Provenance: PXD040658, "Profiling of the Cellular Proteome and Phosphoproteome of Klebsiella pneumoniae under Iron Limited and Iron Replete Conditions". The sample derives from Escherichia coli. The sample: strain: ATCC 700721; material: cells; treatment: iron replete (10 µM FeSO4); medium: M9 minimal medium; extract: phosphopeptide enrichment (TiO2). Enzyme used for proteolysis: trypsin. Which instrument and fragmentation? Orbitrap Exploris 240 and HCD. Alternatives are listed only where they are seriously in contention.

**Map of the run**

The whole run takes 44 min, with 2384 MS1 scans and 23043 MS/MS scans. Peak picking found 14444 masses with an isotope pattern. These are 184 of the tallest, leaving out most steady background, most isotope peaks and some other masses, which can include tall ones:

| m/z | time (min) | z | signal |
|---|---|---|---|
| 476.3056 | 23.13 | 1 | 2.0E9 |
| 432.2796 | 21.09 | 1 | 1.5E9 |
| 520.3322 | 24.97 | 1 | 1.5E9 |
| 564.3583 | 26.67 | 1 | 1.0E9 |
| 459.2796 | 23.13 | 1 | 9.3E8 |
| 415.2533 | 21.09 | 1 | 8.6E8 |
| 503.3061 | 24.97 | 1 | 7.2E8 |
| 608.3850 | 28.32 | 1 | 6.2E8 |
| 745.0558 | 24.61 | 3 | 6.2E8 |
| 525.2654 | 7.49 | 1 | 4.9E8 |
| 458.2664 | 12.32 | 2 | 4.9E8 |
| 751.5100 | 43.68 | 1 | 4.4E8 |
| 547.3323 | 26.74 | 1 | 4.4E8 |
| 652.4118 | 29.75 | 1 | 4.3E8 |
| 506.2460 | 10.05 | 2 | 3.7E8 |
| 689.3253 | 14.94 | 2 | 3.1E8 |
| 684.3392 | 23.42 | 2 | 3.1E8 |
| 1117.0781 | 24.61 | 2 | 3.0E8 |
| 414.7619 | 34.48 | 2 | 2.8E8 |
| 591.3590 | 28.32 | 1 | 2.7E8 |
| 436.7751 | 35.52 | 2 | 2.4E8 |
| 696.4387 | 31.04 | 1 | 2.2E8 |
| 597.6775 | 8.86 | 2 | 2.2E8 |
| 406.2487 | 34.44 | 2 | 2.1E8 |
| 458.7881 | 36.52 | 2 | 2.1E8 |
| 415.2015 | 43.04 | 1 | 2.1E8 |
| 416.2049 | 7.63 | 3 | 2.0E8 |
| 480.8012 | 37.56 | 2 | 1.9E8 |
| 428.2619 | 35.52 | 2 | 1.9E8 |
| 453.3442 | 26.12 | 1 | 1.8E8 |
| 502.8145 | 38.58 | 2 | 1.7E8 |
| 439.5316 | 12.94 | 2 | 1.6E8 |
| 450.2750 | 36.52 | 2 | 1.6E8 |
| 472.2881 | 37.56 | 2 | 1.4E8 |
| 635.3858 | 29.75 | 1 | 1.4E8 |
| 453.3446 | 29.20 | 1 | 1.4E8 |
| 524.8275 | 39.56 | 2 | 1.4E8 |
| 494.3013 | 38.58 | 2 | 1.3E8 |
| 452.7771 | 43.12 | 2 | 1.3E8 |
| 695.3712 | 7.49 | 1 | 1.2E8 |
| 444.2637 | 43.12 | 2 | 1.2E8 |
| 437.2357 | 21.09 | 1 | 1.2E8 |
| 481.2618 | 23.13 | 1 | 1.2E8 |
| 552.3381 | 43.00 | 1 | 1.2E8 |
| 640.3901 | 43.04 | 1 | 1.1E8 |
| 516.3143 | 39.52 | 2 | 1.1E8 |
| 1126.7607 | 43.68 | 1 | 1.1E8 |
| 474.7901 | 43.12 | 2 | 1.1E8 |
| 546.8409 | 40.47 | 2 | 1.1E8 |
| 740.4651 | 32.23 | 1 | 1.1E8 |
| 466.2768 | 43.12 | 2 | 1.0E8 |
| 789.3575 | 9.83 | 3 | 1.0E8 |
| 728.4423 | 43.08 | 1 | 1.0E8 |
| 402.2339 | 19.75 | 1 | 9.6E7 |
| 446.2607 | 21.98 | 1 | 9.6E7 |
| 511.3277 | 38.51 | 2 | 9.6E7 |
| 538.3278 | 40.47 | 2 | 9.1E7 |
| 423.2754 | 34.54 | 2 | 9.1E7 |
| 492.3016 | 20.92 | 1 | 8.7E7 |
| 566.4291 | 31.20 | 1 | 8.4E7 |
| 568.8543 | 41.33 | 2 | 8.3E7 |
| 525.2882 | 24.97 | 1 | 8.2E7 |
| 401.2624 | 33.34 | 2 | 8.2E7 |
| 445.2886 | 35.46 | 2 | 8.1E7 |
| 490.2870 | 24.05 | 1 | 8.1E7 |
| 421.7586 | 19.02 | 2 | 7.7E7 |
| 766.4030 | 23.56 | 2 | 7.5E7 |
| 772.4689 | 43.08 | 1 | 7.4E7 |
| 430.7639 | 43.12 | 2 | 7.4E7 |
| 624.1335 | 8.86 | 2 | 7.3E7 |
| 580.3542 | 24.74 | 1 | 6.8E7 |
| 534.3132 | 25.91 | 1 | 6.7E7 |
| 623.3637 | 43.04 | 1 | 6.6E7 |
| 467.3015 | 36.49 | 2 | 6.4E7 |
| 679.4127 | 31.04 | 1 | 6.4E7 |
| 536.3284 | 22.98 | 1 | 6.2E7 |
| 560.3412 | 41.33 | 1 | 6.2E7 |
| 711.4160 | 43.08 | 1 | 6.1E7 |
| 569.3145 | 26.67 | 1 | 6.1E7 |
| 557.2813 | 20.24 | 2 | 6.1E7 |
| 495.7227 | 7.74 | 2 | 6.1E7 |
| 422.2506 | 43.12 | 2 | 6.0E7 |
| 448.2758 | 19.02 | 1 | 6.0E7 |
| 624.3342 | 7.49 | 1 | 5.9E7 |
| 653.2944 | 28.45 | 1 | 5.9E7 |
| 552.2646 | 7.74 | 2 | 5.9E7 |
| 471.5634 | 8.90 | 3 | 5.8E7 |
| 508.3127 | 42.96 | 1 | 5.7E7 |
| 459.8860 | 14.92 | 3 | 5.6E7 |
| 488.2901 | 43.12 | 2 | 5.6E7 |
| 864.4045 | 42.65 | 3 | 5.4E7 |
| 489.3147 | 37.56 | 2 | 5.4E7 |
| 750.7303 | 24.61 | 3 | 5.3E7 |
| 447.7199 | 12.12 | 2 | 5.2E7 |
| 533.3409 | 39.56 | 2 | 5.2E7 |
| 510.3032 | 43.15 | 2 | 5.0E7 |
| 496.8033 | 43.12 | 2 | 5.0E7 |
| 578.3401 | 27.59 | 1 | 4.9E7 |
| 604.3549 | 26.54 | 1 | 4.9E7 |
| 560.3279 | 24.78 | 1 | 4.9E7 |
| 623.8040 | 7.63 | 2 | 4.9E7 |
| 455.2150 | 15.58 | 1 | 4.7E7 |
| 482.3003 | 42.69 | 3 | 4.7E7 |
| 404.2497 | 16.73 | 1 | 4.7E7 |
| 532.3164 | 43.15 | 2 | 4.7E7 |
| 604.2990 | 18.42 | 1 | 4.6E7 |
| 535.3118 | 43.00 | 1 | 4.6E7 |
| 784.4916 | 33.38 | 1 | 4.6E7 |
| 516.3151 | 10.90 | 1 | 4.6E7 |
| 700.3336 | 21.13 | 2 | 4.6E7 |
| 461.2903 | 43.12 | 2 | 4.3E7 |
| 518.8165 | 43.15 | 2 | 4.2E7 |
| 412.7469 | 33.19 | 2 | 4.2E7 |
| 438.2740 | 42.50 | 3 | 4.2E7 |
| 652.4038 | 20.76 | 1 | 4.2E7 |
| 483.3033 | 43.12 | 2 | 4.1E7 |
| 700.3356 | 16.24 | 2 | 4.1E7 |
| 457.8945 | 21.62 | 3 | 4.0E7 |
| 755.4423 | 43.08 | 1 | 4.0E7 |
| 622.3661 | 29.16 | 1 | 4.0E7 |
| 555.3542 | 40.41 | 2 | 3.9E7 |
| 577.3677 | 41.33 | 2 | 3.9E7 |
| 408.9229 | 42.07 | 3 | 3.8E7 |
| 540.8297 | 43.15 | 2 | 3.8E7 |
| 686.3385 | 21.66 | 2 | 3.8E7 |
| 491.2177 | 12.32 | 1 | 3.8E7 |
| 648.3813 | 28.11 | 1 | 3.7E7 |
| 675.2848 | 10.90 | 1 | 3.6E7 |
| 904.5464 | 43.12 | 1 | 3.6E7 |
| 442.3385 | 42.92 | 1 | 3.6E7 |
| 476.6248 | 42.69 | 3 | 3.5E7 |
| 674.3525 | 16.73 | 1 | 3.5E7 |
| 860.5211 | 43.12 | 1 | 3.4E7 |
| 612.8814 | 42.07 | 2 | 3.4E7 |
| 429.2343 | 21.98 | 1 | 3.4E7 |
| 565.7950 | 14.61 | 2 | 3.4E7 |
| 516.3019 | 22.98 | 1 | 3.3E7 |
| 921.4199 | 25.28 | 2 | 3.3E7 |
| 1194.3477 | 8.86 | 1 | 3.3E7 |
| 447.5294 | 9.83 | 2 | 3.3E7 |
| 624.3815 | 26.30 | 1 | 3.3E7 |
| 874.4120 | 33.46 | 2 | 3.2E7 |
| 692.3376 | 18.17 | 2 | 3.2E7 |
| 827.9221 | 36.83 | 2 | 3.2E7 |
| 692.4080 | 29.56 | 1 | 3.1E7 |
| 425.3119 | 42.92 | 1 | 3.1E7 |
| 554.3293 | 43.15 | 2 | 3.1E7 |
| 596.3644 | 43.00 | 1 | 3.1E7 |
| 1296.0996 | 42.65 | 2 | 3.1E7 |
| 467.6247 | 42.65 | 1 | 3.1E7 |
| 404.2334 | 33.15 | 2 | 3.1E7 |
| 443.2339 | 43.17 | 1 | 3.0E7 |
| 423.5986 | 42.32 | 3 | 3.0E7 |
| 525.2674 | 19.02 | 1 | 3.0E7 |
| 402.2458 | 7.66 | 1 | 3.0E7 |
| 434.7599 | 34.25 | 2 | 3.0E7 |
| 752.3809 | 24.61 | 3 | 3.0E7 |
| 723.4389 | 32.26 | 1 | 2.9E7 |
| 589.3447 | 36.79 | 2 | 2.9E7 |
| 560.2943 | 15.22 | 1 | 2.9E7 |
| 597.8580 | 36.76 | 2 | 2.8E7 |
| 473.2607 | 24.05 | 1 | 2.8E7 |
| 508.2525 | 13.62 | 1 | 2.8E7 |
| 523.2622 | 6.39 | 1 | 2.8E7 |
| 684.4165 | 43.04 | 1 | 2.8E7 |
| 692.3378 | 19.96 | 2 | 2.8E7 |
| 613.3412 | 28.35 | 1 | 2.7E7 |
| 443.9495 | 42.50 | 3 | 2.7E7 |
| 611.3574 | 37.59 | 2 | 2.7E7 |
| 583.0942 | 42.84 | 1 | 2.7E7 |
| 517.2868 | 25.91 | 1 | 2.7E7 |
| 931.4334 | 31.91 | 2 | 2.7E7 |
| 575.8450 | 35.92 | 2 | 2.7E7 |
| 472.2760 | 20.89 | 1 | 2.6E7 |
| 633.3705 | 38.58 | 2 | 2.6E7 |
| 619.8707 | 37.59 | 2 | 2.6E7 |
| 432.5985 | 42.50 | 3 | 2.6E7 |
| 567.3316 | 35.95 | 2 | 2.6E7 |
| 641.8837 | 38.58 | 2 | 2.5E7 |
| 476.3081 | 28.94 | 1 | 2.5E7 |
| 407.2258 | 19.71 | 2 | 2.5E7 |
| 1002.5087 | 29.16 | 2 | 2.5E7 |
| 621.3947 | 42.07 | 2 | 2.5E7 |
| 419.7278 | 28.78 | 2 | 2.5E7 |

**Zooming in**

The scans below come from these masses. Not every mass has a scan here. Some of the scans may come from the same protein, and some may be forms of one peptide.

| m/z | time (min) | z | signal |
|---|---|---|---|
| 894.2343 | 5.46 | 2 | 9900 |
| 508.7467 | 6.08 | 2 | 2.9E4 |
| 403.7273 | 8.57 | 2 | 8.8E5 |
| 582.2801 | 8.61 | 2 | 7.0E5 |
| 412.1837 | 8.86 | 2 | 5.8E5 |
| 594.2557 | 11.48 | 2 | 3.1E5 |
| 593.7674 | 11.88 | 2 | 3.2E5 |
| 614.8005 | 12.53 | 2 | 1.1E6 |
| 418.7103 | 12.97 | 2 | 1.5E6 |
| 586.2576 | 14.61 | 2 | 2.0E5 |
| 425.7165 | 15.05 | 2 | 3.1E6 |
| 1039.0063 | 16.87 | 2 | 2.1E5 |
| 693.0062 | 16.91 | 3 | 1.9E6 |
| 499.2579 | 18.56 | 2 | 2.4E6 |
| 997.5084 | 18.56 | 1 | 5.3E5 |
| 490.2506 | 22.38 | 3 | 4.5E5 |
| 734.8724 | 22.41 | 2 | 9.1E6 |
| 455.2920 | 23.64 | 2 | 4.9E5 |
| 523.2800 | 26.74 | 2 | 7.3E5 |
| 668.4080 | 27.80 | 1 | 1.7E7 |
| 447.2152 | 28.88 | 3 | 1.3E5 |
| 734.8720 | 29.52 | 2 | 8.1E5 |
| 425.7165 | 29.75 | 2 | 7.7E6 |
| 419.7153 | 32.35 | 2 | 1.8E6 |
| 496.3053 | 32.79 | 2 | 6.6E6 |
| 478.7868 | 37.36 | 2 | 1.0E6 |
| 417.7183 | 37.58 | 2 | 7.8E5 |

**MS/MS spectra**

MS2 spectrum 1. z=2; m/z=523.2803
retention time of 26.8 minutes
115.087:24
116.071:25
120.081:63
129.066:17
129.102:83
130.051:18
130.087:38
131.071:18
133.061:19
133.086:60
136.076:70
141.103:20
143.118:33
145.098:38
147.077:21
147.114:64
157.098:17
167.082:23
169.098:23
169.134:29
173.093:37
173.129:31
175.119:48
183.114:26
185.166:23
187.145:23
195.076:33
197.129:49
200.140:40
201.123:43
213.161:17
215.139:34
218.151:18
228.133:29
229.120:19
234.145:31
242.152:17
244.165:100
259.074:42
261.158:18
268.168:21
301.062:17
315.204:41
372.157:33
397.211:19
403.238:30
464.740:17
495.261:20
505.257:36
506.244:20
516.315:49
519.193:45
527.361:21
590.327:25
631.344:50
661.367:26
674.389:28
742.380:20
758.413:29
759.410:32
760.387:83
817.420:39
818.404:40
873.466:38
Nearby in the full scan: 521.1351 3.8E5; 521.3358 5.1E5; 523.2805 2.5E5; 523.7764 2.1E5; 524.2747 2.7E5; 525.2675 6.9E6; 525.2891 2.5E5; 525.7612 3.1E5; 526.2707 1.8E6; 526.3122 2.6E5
Proposed sequence: ATLEDLGQAK [90%]
Fragment ions: 129.10 y1-H2O, 130.09 y1-NH3, 145.10 a2, 147.11 y1, 173.09 b2, 200.14 y2-H2O, 201.12 y2-NH3, 218.15 y2, 268.17 b3-H2O, 397.21 b4-H2O, 516.32 y5, 631.34 y6, 742.38 y7-H2O, 760.39 y7, 873.47 y8
Probable co-eluting peptide: (pyro)-QM(ox)IM(ox)VLAPK [z=2] - 244.17 y2, 259.07 b2, 315.20 y3, 519.19 b4, 527.36 y5, 674.39 y6

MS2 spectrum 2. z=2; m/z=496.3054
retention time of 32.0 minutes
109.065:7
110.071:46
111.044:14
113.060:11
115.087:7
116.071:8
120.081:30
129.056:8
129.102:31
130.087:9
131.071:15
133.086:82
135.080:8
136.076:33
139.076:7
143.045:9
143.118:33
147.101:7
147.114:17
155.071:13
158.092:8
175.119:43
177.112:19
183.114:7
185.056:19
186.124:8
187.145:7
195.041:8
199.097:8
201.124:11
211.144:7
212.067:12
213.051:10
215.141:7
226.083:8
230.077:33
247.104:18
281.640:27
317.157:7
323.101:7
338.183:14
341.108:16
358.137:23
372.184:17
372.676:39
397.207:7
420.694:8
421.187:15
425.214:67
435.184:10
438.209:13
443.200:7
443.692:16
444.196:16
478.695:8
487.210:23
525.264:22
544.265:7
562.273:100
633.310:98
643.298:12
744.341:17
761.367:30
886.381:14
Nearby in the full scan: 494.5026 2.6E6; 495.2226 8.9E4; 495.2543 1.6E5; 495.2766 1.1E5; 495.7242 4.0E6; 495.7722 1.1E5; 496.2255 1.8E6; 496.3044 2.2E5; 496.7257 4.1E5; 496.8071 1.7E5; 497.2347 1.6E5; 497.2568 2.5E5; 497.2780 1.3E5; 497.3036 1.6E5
Proposed sequence: not identified

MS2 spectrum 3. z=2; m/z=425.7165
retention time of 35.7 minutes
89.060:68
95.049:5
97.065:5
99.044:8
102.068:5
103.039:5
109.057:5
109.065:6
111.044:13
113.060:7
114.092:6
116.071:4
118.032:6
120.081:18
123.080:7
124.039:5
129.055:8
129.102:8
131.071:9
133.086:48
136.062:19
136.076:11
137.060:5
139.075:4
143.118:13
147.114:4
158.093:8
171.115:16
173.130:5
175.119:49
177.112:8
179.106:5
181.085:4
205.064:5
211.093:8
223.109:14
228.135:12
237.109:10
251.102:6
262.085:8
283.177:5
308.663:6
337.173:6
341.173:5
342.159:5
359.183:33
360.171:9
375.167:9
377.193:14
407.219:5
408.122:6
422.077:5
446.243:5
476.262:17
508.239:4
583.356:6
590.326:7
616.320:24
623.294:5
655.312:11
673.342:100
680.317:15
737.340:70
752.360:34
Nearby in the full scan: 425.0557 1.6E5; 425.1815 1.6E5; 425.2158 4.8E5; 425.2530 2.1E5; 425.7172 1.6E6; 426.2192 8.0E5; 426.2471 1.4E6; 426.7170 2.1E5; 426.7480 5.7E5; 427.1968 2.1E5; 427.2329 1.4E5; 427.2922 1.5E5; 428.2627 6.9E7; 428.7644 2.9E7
Proposed sequence: LGGM(ox)VW(ox)R [90%]
Fragment ions: 143.12 a2, 158.09 y1-NH3, 171.12 b2, 175.12 y1, 228.14 b3, 262.09 internal GGM(ox), 359.18 y2-H2O, 360.17 y2-NH3, 375.17 b4, 377.19 y2, 476.26 y3, 616.32 y5-CH4SO, 623.29 y4, 673.34 y6-CH4SO, 680.32 y5, 737.34 y6

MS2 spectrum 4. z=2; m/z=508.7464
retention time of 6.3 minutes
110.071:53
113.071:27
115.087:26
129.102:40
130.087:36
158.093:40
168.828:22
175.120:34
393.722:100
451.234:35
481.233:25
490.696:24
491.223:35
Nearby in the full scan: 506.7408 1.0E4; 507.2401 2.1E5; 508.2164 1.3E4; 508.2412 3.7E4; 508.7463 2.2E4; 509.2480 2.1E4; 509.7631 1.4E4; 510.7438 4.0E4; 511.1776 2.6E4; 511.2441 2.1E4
Proposed sequence: unassigned

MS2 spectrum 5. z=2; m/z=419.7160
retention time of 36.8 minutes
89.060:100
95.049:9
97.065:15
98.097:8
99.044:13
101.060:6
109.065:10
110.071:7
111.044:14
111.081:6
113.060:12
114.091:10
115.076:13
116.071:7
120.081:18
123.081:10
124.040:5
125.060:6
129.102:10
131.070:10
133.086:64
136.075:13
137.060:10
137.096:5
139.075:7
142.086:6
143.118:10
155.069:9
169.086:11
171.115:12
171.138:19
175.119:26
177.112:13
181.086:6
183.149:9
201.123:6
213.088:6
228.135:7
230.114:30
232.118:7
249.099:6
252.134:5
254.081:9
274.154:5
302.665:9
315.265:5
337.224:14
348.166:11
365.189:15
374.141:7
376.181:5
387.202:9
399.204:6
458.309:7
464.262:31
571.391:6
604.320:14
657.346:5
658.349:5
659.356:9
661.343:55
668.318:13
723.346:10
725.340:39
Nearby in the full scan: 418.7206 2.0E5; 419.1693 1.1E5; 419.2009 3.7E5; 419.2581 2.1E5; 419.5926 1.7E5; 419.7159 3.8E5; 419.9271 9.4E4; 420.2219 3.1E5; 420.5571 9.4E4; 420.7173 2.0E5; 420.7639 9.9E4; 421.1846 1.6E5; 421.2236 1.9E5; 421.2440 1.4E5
Against scan 3, this peptide measures about 12.00 Da lighter. Shared peaks include scan 3's b2, b3 and y1. Moved by the same mass: that scan's y2 to 365.19, y3 to 464.26, y5 to 668.32, y6 to 725.34.
Proposed sequence: LGGM(ox)VW(kyn)R [90%]
Fragment ions: 143.12 a2, 171.12 b2, 175.12 y1, 228.14 b3, 348.17 y2-NH3, 365.19 y2, 464.26 y3, 604.32 y5-CH4SO, 661.34 y6-CH4SO, 668.32 y5, 725.34 y6

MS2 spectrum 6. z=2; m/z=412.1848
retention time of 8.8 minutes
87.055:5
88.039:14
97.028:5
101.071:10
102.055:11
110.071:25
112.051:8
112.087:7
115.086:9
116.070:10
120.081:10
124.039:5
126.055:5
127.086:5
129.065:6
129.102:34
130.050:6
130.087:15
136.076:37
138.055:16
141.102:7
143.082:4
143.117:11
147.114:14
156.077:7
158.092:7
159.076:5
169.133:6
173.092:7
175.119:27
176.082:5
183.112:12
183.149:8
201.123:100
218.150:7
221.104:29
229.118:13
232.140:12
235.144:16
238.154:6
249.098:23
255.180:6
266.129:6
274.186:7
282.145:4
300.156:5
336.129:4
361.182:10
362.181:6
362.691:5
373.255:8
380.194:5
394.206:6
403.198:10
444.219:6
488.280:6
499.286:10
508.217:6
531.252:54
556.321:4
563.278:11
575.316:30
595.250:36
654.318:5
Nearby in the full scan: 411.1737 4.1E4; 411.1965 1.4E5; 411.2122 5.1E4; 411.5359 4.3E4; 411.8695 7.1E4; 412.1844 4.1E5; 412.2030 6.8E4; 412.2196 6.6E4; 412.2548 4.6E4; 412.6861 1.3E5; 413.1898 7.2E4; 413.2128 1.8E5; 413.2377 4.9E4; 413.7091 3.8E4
Proposed sequence: DLSM(ox)EGR [99%]
Fragment ions: 88.04 a1, 102.06 Imm-E, 112.09 Imm-R-NH3, 158.09 y1-NH3, 175.12 y1, 201.12 a2, 229.12 b2, 232.14 y2, 361.18 y3, 444.22 y4-CH4SO, 508.22 y4, 531.25 y5-CH4SO, 595.25 y5

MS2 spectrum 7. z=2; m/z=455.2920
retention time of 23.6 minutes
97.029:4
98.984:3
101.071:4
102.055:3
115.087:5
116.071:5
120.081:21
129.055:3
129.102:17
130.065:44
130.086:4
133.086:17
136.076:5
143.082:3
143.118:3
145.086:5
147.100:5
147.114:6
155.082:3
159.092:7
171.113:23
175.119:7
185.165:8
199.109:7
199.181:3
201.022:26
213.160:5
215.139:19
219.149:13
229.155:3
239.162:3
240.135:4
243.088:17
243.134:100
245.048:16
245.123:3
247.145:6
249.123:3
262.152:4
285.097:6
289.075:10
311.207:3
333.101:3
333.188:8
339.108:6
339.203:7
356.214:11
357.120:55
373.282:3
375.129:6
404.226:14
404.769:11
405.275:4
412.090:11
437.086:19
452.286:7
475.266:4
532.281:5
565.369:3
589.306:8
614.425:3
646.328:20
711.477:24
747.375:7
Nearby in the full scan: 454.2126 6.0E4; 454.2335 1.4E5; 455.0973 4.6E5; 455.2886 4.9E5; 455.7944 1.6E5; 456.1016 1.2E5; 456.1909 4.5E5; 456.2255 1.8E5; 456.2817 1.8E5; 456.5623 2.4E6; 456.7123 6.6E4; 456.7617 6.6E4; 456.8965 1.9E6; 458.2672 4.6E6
Proposed sequence: TPPAAVLLK [90%]
Fragment ions: 129.10 y1-H2O, 130.09 y1-NH3, 147.11 y1, 171.11 a2, 199.11 b2, 373.28 y3, 404.77 y8²⁺, 614.43 y6, 711.48 y7

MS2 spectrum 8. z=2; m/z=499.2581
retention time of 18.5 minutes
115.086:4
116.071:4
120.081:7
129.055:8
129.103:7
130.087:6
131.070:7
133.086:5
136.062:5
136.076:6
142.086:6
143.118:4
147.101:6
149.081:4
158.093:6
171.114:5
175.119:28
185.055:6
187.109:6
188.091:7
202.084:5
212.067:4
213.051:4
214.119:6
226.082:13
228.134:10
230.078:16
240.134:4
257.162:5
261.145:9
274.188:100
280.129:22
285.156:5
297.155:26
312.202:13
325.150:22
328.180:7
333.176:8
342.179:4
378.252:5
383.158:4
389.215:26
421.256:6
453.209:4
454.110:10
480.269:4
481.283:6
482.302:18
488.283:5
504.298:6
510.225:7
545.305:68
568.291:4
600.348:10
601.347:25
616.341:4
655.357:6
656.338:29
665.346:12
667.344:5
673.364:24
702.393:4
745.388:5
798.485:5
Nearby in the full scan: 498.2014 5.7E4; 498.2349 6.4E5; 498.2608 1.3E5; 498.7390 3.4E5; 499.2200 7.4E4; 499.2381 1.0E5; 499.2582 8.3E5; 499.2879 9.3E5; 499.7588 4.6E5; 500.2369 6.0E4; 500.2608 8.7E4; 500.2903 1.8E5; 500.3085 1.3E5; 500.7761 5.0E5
Proposed sequence: (pyro)-QNVQGVDVR [99%]
Fragment ions: 158.09 y1-NH3, 175.12 y1, 214.12 internal NV, 226.08 b2, 228.13 internal VQ, 257.16 y2-NH3, 274.19 y2, 285.16 internal VQG, 297.16 a3, 325.15 b3, 328.18 y6-H2O²⁺, 342.18 internal NVQ, 389.22 y3, 453.21 b4, 488.28 y4, 510.23 b5, 545.31 y5, 655.36 y6-H2O, 656.34 y6-NH3, 673.36 y6

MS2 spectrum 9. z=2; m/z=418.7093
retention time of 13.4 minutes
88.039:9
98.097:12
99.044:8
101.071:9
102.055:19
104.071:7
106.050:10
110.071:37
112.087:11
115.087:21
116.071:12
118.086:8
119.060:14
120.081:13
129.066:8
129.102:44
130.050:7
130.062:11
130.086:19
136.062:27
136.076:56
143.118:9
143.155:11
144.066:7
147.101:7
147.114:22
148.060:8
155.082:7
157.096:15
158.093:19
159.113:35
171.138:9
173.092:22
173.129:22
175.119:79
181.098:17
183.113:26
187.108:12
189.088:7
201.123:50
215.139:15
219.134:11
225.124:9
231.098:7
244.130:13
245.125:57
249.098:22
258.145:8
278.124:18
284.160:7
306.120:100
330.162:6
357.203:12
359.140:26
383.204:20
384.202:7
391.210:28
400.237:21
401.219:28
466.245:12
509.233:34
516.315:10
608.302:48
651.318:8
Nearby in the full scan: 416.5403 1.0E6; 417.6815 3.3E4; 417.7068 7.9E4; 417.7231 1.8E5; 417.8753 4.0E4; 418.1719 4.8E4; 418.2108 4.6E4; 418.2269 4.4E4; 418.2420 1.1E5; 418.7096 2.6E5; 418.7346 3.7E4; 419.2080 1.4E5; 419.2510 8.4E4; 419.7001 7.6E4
Proposed sequence: EVTAAM(ox)AK [90%]
From: L-2-hydroxyglutarate dehydrogenase (ygaF, Q8X952, Escherichia coli)
Fragment ions: 102.06 a1, 129.10 y1-H2O, 130.09 y1-NH3, 147.11 y1, 201.12 a2, 330.16 b3, 608.30 y6

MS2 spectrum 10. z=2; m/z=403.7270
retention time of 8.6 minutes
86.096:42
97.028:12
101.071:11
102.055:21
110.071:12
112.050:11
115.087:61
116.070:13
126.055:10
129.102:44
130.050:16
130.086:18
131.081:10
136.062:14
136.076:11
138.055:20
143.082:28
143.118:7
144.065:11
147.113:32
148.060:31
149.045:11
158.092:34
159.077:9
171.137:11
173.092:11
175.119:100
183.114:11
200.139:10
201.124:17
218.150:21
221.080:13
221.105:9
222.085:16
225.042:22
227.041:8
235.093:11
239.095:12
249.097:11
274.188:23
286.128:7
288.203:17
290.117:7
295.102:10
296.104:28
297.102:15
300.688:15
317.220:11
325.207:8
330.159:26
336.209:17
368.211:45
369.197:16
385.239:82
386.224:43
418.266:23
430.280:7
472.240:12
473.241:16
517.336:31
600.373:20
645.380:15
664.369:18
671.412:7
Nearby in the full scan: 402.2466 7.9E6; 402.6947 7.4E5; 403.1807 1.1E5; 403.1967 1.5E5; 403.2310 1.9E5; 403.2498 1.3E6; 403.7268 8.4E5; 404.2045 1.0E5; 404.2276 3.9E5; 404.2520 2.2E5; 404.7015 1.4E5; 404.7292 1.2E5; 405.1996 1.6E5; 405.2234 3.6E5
Proposed sequence: AAM(ox)VTVAK [99%]
Fragment ions: 115.09 a2, 129.10 y1-H2O, 130.09 y1-NH3, 143.08 b2, 147.11 y1, 200.14 y2-H2O, 201.12 y2-NH3, 218.15 y2, 290.12 b3, 317.22 y3, 336.21 y7-CH4SO²⁺, 368.21 y7²⁺, 418.27 y4, 517.34 y5, 600.37 y6-CH4SO, 664.37 y6, 671.41 y7-CH4SO

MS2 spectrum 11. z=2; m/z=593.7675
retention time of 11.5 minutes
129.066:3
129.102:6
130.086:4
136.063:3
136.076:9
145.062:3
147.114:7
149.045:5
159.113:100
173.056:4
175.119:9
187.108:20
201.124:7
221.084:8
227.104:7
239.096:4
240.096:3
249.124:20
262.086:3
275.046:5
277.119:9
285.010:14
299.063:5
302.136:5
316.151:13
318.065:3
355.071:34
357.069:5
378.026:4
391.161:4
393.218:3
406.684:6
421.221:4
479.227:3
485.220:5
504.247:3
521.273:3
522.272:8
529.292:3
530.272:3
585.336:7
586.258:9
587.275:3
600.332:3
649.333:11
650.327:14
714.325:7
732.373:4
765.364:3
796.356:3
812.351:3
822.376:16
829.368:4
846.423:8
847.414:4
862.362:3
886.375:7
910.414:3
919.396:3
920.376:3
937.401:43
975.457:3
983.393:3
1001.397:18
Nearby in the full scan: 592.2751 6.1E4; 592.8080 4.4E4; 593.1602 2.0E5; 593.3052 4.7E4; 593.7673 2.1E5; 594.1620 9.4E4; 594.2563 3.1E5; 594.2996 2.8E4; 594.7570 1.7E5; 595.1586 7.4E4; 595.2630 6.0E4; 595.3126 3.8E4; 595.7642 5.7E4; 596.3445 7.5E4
Proposed sequence: FENM(ox)GAQM(ox)VK [90%]
Fragment ions: 129.10 y1-H2O, 130.09 y1-NH3, 147.11 y1, 249.12 a2, 277.12 b2, 391.16 b3, 393.22 y3, 504.25 y4-NH3, 521.27 y4, 585.34 y6-CH4SO, 649.33 y6, 732.37 y7-CH4SO, 796.36 y7, 910.41 y8, 975.46 y9-CH4SO
Probable co-eluting peptide: SVDGDQTYM(ox)R [z=2] - 175.12 y1, 187.11 b2, 302.14 b3, 485.22 y3, 714.33 y5, 886.38 y7, 1001.40 y8

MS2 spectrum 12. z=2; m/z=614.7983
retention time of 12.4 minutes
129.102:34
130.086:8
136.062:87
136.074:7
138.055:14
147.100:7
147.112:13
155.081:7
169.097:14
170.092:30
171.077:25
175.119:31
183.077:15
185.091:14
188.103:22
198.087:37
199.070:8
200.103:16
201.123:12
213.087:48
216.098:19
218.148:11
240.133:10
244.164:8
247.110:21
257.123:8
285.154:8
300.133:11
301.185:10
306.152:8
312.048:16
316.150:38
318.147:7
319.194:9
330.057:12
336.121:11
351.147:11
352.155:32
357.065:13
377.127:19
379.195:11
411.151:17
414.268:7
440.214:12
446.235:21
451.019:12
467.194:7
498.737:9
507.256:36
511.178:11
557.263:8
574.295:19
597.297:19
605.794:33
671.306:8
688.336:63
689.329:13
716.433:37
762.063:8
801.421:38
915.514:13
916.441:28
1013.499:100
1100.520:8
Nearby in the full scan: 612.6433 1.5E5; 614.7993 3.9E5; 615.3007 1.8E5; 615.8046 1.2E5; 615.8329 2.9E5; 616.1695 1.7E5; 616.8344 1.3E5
Proposed sequence: QSPDINQGVDR [99%]
Fragment ions: 175.12 y1, 185.09 internal SP, 188.10 a2, 198.09 b2-H2O, 199.07 b2-NH3, 213.09 internal PD, 216.10 b2, 285.15 a3, 411.15 b4-NH3, 440.21 internal PDIN, 446.24 y4, 498.74 y9-NH3²⁺, 507.26 y9²⁺, 557.26 y5-NH3, 574.30 y5, 605.79 p-H2O²⁺, 671.31 y6-NH3, 688.34 y6, 801.42 y7, 916.44 y8, 1013.50 y9

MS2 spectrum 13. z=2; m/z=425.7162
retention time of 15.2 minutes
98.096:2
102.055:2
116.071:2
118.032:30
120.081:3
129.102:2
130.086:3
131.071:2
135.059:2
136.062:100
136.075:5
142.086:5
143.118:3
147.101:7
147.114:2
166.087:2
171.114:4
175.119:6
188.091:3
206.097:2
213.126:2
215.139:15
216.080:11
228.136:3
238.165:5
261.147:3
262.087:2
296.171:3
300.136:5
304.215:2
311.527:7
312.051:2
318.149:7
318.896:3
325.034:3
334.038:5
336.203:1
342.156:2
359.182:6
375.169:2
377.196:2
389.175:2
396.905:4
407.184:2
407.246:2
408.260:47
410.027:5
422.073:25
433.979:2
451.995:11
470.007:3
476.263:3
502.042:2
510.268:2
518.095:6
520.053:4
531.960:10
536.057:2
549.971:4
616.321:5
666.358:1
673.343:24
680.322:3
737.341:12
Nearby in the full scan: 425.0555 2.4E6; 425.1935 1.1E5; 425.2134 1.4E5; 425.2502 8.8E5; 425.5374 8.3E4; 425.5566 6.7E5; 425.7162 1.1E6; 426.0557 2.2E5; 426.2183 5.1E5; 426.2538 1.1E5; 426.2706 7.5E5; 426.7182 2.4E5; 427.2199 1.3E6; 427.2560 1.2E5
Proposed sequence: not identified

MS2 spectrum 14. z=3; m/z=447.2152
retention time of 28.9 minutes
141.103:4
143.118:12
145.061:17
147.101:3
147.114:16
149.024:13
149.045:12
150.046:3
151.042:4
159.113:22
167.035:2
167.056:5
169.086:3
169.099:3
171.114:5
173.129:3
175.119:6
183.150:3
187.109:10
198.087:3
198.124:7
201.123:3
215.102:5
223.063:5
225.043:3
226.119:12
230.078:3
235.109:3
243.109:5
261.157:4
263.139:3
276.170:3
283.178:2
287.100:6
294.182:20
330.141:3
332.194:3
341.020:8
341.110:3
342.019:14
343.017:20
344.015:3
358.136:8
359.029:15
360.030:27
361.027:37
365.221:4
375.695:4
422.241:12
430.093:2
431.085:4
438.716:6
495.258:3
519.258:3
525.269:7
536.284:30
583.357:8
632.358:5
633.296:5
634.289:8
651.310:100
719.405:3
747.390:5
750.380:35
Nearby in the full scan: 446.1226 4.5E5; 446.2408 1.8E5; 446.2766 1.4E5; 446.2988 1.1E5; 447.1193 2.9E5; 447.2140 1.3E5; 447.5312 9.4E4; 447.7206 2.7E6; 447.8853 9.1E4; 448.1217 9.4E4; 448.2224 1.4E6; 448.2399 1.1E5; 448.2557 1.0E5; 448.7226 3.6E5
Proposed sequence: unknown
Seems to contain ions of: GSVDNGAFK [z=2] - 145.06 b2, 147.11 y1, 294.18 y2, 365.22 y3, 422.24 y4, 536.28 y5, 651.31 y6, 750.38 y7

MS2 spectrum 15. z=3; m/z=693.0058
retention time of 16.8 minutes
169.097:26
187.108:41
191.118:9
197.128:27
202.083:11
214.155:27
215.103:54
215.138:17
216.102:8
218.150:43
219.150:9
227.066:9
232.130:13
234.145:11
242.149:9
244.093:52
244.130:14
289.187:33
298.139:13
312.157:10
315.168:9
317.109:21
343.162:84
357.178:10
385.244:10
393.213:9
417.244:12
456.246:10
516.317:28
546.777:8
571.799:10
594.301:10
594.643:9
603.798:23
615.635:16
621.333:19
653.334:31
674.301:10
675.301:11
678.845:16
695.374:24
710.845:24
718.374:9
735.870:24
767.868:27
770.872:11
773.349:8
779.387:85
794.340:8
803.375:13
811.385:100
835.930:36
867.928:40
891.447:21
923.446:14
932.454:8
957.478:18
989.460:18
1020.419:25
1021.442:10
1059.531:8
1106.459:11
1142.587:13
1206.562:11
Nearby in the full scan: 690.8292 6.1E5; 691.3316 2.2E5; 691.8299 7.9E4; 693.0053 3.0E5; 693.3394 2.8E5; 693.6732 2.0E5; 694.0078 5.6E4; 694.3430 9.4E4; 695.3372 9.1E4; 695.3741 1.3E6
Proposed sequence: VDQLSNDVNAM(ox)RSDVQAAK [99%]
Fragment ions: 187.11 a2, 202.08 internal SN, 214.16 internal QL-CO, 215.10 b2, 218.15 y2, 242.15 internal QL, 244.09 internal DQ, 289.19 y3, 315.17 a3, 317.11 internal SND, 343.16 b3, 357.18 internal DQL, 417.24 y4, 456.25 b4, 516.32 y5, 546.78 y10²⁺, 571.80 y11-CH4SO²⁺, 603.80 y11²⁺, 621.33 y12-CH4SO²⁺, 653.33 y12²⁺, 678.85 y13-CH4SO²⁺, 710.85 y13²⁺, 718.37 y7, 735.87 y14-CH4SO²⁺, 767.87 y14²⁺, 779.39 y15-CH4SO²⁺, 811.39 y15²⁺, 835.93 y16-CH4SO²⁺, 867.93 y16²⁺, 923.45 y17-NH3²⁺, 989.46 y18²⁺, 1142.59 y11-CH4SO

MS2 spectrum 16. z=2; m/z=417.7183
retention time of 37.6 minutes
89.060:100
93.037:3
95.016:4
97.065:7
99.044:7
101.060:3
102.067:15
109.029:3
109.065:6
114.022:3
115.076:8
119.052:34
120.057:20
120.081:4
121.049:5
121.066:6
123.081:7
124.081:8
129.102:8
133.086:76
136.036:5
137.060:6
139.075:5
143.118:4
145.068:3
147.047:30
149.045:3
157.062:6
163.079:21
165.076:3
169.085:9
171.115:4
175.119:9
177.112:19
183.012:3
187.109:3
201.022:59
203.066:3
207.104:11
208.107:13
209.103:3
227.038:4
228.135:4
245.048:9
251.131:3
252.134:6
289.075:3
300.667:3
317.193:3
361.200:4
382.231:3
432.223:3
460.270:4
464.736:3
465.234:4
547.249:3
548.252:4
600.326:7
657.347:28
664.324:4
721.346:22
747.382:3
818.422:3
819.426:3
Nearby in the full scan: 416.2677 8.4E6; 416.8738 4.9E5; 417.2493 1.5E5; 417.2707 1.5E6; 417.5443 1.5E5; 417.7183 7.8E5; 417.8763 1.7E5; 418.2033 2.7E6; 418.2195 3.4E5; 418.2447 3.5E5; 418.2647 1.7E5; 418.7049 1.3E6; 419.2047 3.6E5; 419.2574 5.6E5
Compared with scan 3, this peptide measures about 16.00 Da lighter. The peaks in common include scan 3's b2, b3 and y1. Shifted by that mass: scan 3's y2 to 361.20, y3 to 460.27, y5 to 664.32, y6 to 721.35.
Proposed sequence: LGGM(ox)VWR [90%]
Fragment ions: 143.12 a2, 171.12 b2, 175.12 y1, 228.14 b3, 361.20 y2, 460.27 y3, 600.33 y5-CH4SO, 657.35 y6-CH4SO, 664.32 y5, 721.35 y6

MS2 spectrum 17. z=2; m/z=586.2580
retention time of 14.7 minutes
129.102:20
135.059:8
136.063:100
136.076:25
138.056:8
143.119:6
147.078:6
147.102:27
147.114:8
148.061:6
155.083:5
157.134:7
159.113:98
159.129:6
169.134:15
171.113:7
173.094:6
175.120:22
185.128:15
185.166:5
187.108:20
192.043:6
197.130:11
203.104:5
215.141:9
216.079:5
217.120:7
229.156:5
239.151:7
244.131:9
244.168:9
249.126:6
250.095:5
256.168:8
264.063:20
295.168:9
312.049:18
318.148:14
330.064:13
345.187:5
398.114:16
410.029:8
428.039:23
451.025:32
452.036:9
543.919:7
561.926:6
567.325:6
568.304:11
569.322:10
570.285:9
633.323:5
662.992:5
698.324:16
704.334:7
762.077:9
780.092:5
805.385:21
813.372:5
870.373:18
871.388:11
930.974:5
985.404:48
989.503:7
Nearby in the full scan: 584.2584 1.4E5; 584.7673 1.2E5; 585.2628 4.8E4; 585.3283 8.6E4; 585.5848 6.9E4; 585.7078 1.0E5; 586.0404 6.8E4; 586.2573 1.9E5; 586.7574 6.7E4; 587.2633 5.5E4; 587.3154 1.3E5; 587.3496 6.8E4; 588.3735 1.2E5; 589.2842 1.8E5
Proposed sequence: SVDGDQTYMR [90%]
Fragment ions: 136.08 Imm-Y, 159.11 a2, 175.12 y1, 187.11 b2, 698.32 y5, 870.37 y7, 985.40 y8

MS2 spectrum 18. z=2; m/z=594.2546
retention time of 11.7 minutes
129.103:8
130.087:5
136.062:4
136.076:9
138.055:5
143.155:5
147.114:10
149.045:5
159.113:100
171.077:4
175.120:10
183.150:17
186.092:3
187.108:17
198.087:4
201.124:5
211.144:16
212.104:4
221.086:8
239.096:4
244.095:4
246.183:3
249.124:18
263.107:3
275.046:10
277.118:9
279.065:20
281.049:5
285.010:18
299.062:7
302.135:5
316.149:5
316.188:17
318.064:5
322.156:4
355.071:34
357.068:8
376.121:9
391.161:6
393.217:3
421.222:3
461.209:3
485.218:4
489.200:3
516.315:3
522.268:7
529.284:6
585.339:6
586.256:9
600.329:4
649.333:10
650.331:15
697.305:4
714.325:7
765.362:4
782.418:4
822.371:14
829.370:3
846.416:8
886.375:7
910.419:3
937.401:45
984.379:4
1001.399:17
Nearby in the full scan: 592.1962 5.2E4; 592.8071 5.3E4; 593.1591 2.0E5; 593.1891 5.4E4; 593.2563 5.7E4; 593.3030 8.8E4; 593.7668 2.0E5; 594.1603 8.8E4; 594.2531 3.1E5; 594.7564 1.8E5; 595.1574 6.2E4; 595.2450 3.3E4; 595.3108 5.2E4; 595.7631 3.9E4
Relative to scan 17, this peptide measures about 15.99 Da heavier. Shared peaks include scan 17's b2 and y1. Shifted by that mass: scan 17's y5 to 714.33, y7 to 886.38, y8 to 1001.40.
Proposed sequence: SVDGDQTYM(ox)R [99%]
Fragment ions: 136.08 Imm-Y, 159.11 a2, 175.12 y1, 187.11 b2, 302.14 b3, 322.16 y2, 421.22 y3-CH4SO, 485.22 y3, 522.27 y4-CH4SO, 650.33 y5-CH4SO, 697.31 y5-NH3, 714.33 y5, 822.37 y7-CH4SO, 886.38 y7, 937.40 y8-CH4SO, 984.38 y8-NH3, 1001.40 y8
Probable co-eluting peptide: FENM(ox)GAQM(ox)VK [z=2] - 147.11 y1, 246.18 y2, 277.12 b2, 391.16 b3, 393.22 y3, 649.33 y6, 910.42 y8

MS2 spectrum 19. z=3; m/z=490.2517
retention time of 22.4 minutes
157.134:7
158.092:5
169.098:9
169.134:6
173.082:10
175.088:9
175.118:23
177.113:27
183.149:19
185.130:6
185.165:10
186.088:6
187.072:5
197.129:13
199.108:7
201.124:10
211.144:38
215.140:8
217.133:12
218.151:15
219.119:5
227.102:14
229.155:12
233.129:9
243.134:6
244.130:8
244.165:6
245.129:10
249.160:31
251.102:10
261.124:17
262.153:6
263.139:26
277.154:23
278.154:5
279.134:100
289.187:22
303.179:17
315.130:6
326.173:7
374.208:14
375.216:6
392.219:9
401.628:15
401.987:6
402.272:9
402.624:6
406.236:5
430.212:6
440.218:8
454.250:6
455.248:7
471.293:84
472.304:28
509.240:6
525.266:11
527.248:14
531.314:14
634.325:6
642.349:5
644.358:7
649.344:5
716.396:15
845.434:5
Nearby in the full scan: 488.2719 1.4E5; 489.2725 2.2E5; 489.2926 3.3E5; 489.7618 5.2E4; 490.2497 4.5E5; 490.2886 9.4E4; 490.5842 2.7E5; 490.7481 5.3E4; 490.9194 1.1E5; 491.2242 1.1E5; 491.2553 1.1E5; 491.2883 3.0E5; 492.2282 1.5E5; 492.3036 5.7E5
Proposed sequence: YLYSPEGQEIAAK [99%]
Fragment ions: 201.12 y2-NH3, 218.15 y2, 249.16 a2, 277.15 b2, 289.19 y3, 402.27 y4, 440.22 b3, 509.24 b4-H2O, 527.25 b4, 531.31 y5, 642.35 y6-NH3, 716.40 y7, 845.43 y8

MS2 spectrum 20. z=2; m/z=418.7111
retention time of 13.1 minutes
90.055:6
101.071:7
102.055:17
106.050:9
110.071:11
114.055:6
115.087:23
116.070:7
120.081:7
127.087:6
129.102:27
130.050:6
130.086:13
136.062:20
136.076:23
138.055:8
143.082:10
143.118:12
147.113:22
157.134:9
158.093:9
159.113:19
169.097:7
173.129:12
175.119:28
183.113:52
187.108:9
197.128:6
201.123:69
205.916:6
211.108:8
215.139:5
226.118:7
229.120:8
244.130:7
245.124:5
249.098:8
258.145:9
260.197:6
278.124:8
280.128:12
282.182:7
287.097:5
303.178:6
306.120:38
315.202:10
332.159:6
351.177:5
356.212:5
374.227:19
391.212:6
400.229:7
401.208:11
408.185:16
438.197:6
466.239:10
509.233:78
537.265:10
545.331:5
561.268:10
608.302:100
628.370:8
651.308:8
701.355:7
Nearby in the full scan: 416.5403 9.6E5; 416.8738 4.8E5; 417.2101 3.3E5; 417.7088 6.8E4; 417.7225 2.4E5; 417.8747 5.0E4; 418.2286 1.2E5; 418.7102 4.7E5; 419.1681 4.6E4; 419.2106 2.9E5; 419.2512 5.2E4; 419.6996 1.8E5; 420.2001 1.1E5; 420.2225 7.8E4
Proposed sequence: EVTAAM(ox)AK [90%]
From: L-2-hydroxyglutarate dehydrogenase (ygaF, Q8X952, Escherichia coli)
Fragment ions: 102.06 a1, 129.10 y1-H2O, 130.09 y1-NH3, 147.11 y1, 201.12 a2, 211.11 b2-H2O, 226.12 internal TAA-H2O, 229.12 b2, 244.13 internal TAA, 401.21 b4, 608.30 y6

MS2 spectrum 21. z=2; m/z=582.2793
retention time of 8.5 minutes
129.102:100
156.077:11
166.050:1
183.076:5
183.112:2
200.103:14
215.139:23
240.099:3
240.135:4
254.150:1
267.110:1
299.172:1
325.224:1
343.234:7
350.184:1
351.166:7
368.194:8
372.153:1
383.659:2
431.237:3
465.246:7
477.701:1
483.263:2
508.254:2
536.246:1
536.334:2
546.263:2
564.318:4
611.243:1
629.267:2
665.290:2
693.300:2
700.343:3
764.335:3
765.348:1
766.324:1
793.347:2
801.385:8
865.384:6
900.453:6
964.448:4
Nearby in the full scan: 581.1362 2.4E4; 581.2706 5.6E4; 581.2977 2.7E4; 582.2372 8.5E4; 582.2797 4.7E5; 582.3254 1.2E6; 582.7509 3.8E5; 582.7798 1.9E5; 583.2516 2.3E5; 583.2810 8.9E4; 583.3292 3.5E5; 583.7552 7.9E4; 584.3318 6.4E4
Proposed sequence: AQVTAM(ox)DAGQR [99%]
Fragment ions: 183.08 b2-NH3, 200.10 b2, 299.17 b3, 431.24 y4, 546.26 y5, 693.30 y6, 764.34 y7, 801.39 y8-CH4SO, 865.38 y8, 900.45 y9-CH4SO, 964.45 y9

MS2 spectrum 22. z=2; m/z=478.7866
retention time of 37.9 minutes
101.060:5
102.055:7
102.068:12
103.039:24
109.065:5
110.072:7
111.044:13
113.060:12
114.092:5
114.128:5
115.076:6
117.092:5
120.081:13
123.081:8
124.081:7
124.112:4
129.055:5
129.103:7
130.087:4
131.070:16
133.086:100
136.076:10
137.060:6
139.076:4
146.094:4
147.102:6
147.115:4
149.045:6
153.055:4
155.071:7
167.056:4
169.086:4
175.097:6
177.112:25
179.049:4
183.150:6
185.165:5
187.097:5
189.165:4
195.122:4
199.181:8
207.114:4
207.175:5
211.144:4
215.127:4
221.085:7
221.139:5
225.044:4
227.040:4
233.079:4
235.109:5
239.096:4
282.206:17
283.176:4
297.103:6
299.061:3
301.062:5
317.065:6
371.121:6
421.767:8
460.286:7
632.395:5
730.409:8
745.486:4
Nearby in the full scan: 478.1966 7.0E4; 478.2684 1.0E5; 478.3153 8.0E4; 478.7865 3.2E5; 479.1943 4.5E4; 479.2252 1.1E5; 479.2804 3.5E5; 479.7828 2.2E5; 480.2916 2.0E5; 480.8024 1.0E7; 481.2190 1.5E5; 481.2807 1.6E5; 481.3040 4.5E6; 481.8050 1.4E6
Proposed sequence: not identified

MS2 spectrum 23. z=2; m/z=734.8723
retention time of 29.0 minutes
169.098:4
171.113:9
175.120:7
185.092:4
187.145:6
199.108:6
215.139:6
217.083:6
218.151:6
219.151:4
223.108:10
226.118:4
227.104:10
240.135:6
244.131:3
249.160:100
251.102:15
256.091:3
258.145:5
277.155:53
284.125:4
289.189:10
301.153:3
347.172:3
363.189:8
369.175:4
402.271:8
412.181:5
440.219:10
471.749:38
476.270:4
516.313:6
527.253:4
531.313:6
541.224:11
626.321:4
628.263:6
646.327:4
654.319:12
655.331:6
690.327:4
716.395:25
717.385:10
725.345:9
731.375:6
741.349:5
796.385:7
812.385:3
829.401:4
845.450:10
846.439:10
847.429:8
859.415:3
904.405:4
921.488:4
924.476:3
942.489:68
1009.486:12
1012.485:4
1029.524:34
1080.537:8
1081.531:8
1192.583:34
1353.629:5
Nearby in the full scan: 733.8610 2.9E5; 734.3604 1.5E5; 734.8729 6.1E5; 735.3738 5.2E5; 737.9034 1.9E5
The same neutral mass as scan 19, at another charge, but 7 min later. The peaks in common include scan 19's b3, b4, y2, y3, y4, y5, y7 and y8.
Proposed sequence: YLYSPEGQEIAAK [99%]
Fragment ions: 185.09 internal SP, 199.11 internal PE-CO, 218.15 y2, 223.11 internal YS-CO, 227.10 internal PE, 249.16 a2, 251.10 internal YS, 277.16 b2, 284.13 internal PEG, 289.19 y3, 402.27 y4, 412.18 internal PEGQ, 440.22 b3, 471.75 y9²⁺, 527.25 b4, 531.31 y5, 541.22 internal PEGQE, 716.40 y7, 845.45 y8, 924.48 y9-H2O, 942.49 y9, 1012.49 y10-NH3, 1029.52 y10, 1192.58 y11

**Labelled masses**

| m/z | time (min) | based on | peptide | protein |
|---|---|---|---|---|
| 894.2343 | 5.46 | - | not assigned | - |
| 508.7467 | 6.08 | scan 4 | not assigned | - |
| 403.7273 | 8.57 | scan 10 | AAM(ox)VTVAK | - |
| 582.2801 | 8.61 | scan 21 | AQVTAM(ox)DAGQR | - |
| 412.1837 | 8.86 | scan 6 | DLSM(ox)EGR | - |
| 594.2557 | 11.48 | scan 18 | SVDGDQTYM(ox)R | - |
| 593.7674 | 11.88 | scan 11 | FENM(ox)GAQM(ox)VK | - |
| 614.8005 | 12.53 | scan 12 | QSPDINQGVDR | - |
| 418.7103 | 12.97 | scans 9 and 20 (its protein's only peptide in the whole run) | EVTAAM(ox)AK | ygaF (rests on one peptide) |
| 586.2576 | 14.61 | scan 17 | SVDGDQTYMR | - |
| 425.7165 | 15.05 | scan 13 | not assigned | - |
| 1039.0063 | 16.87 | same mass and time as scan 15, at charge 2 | VDQLSNDVNAM(ox)RSDVQAAK | - |
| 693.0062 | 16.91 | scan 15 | VDQLSNDVNAM(ox)RSDVQAAK | - |
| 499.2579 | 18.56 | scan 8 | (pyro)-QNVQGVDVR | - |
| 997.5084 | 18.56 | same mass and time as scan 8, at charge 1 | (pyro)-QNVQGVDVR | - |
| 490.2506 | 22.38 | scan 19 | YLYSPEGQEIAAK | - |
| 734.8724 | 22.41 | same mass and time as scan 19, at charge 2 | YLYSPEGQEIAAK | - |
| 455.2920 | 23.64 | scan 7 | TPPAAVLLK | - |
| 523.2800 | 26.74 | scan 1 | ATLEDLGQAK | - |
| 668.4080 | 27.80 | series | probably a PEG-type polymer or detergent, one of a series 44.026 Da apart in neutral mass | - |
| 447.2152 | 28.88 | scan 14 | not assigned | - |
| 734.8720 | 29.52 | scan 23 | YLYSPEGQEIAAK | - |
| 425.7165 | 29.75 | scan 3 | LGGM(ox)VW(ox)R | - |
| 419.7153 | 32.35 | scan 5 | LGGM(ox)VW(kyn)R | - |
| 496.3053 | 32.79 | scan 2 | not assigned | - |
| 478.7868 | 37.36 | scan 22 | not assigned | - |
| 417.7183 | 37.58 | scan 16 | LGGM(ox)VWR | - |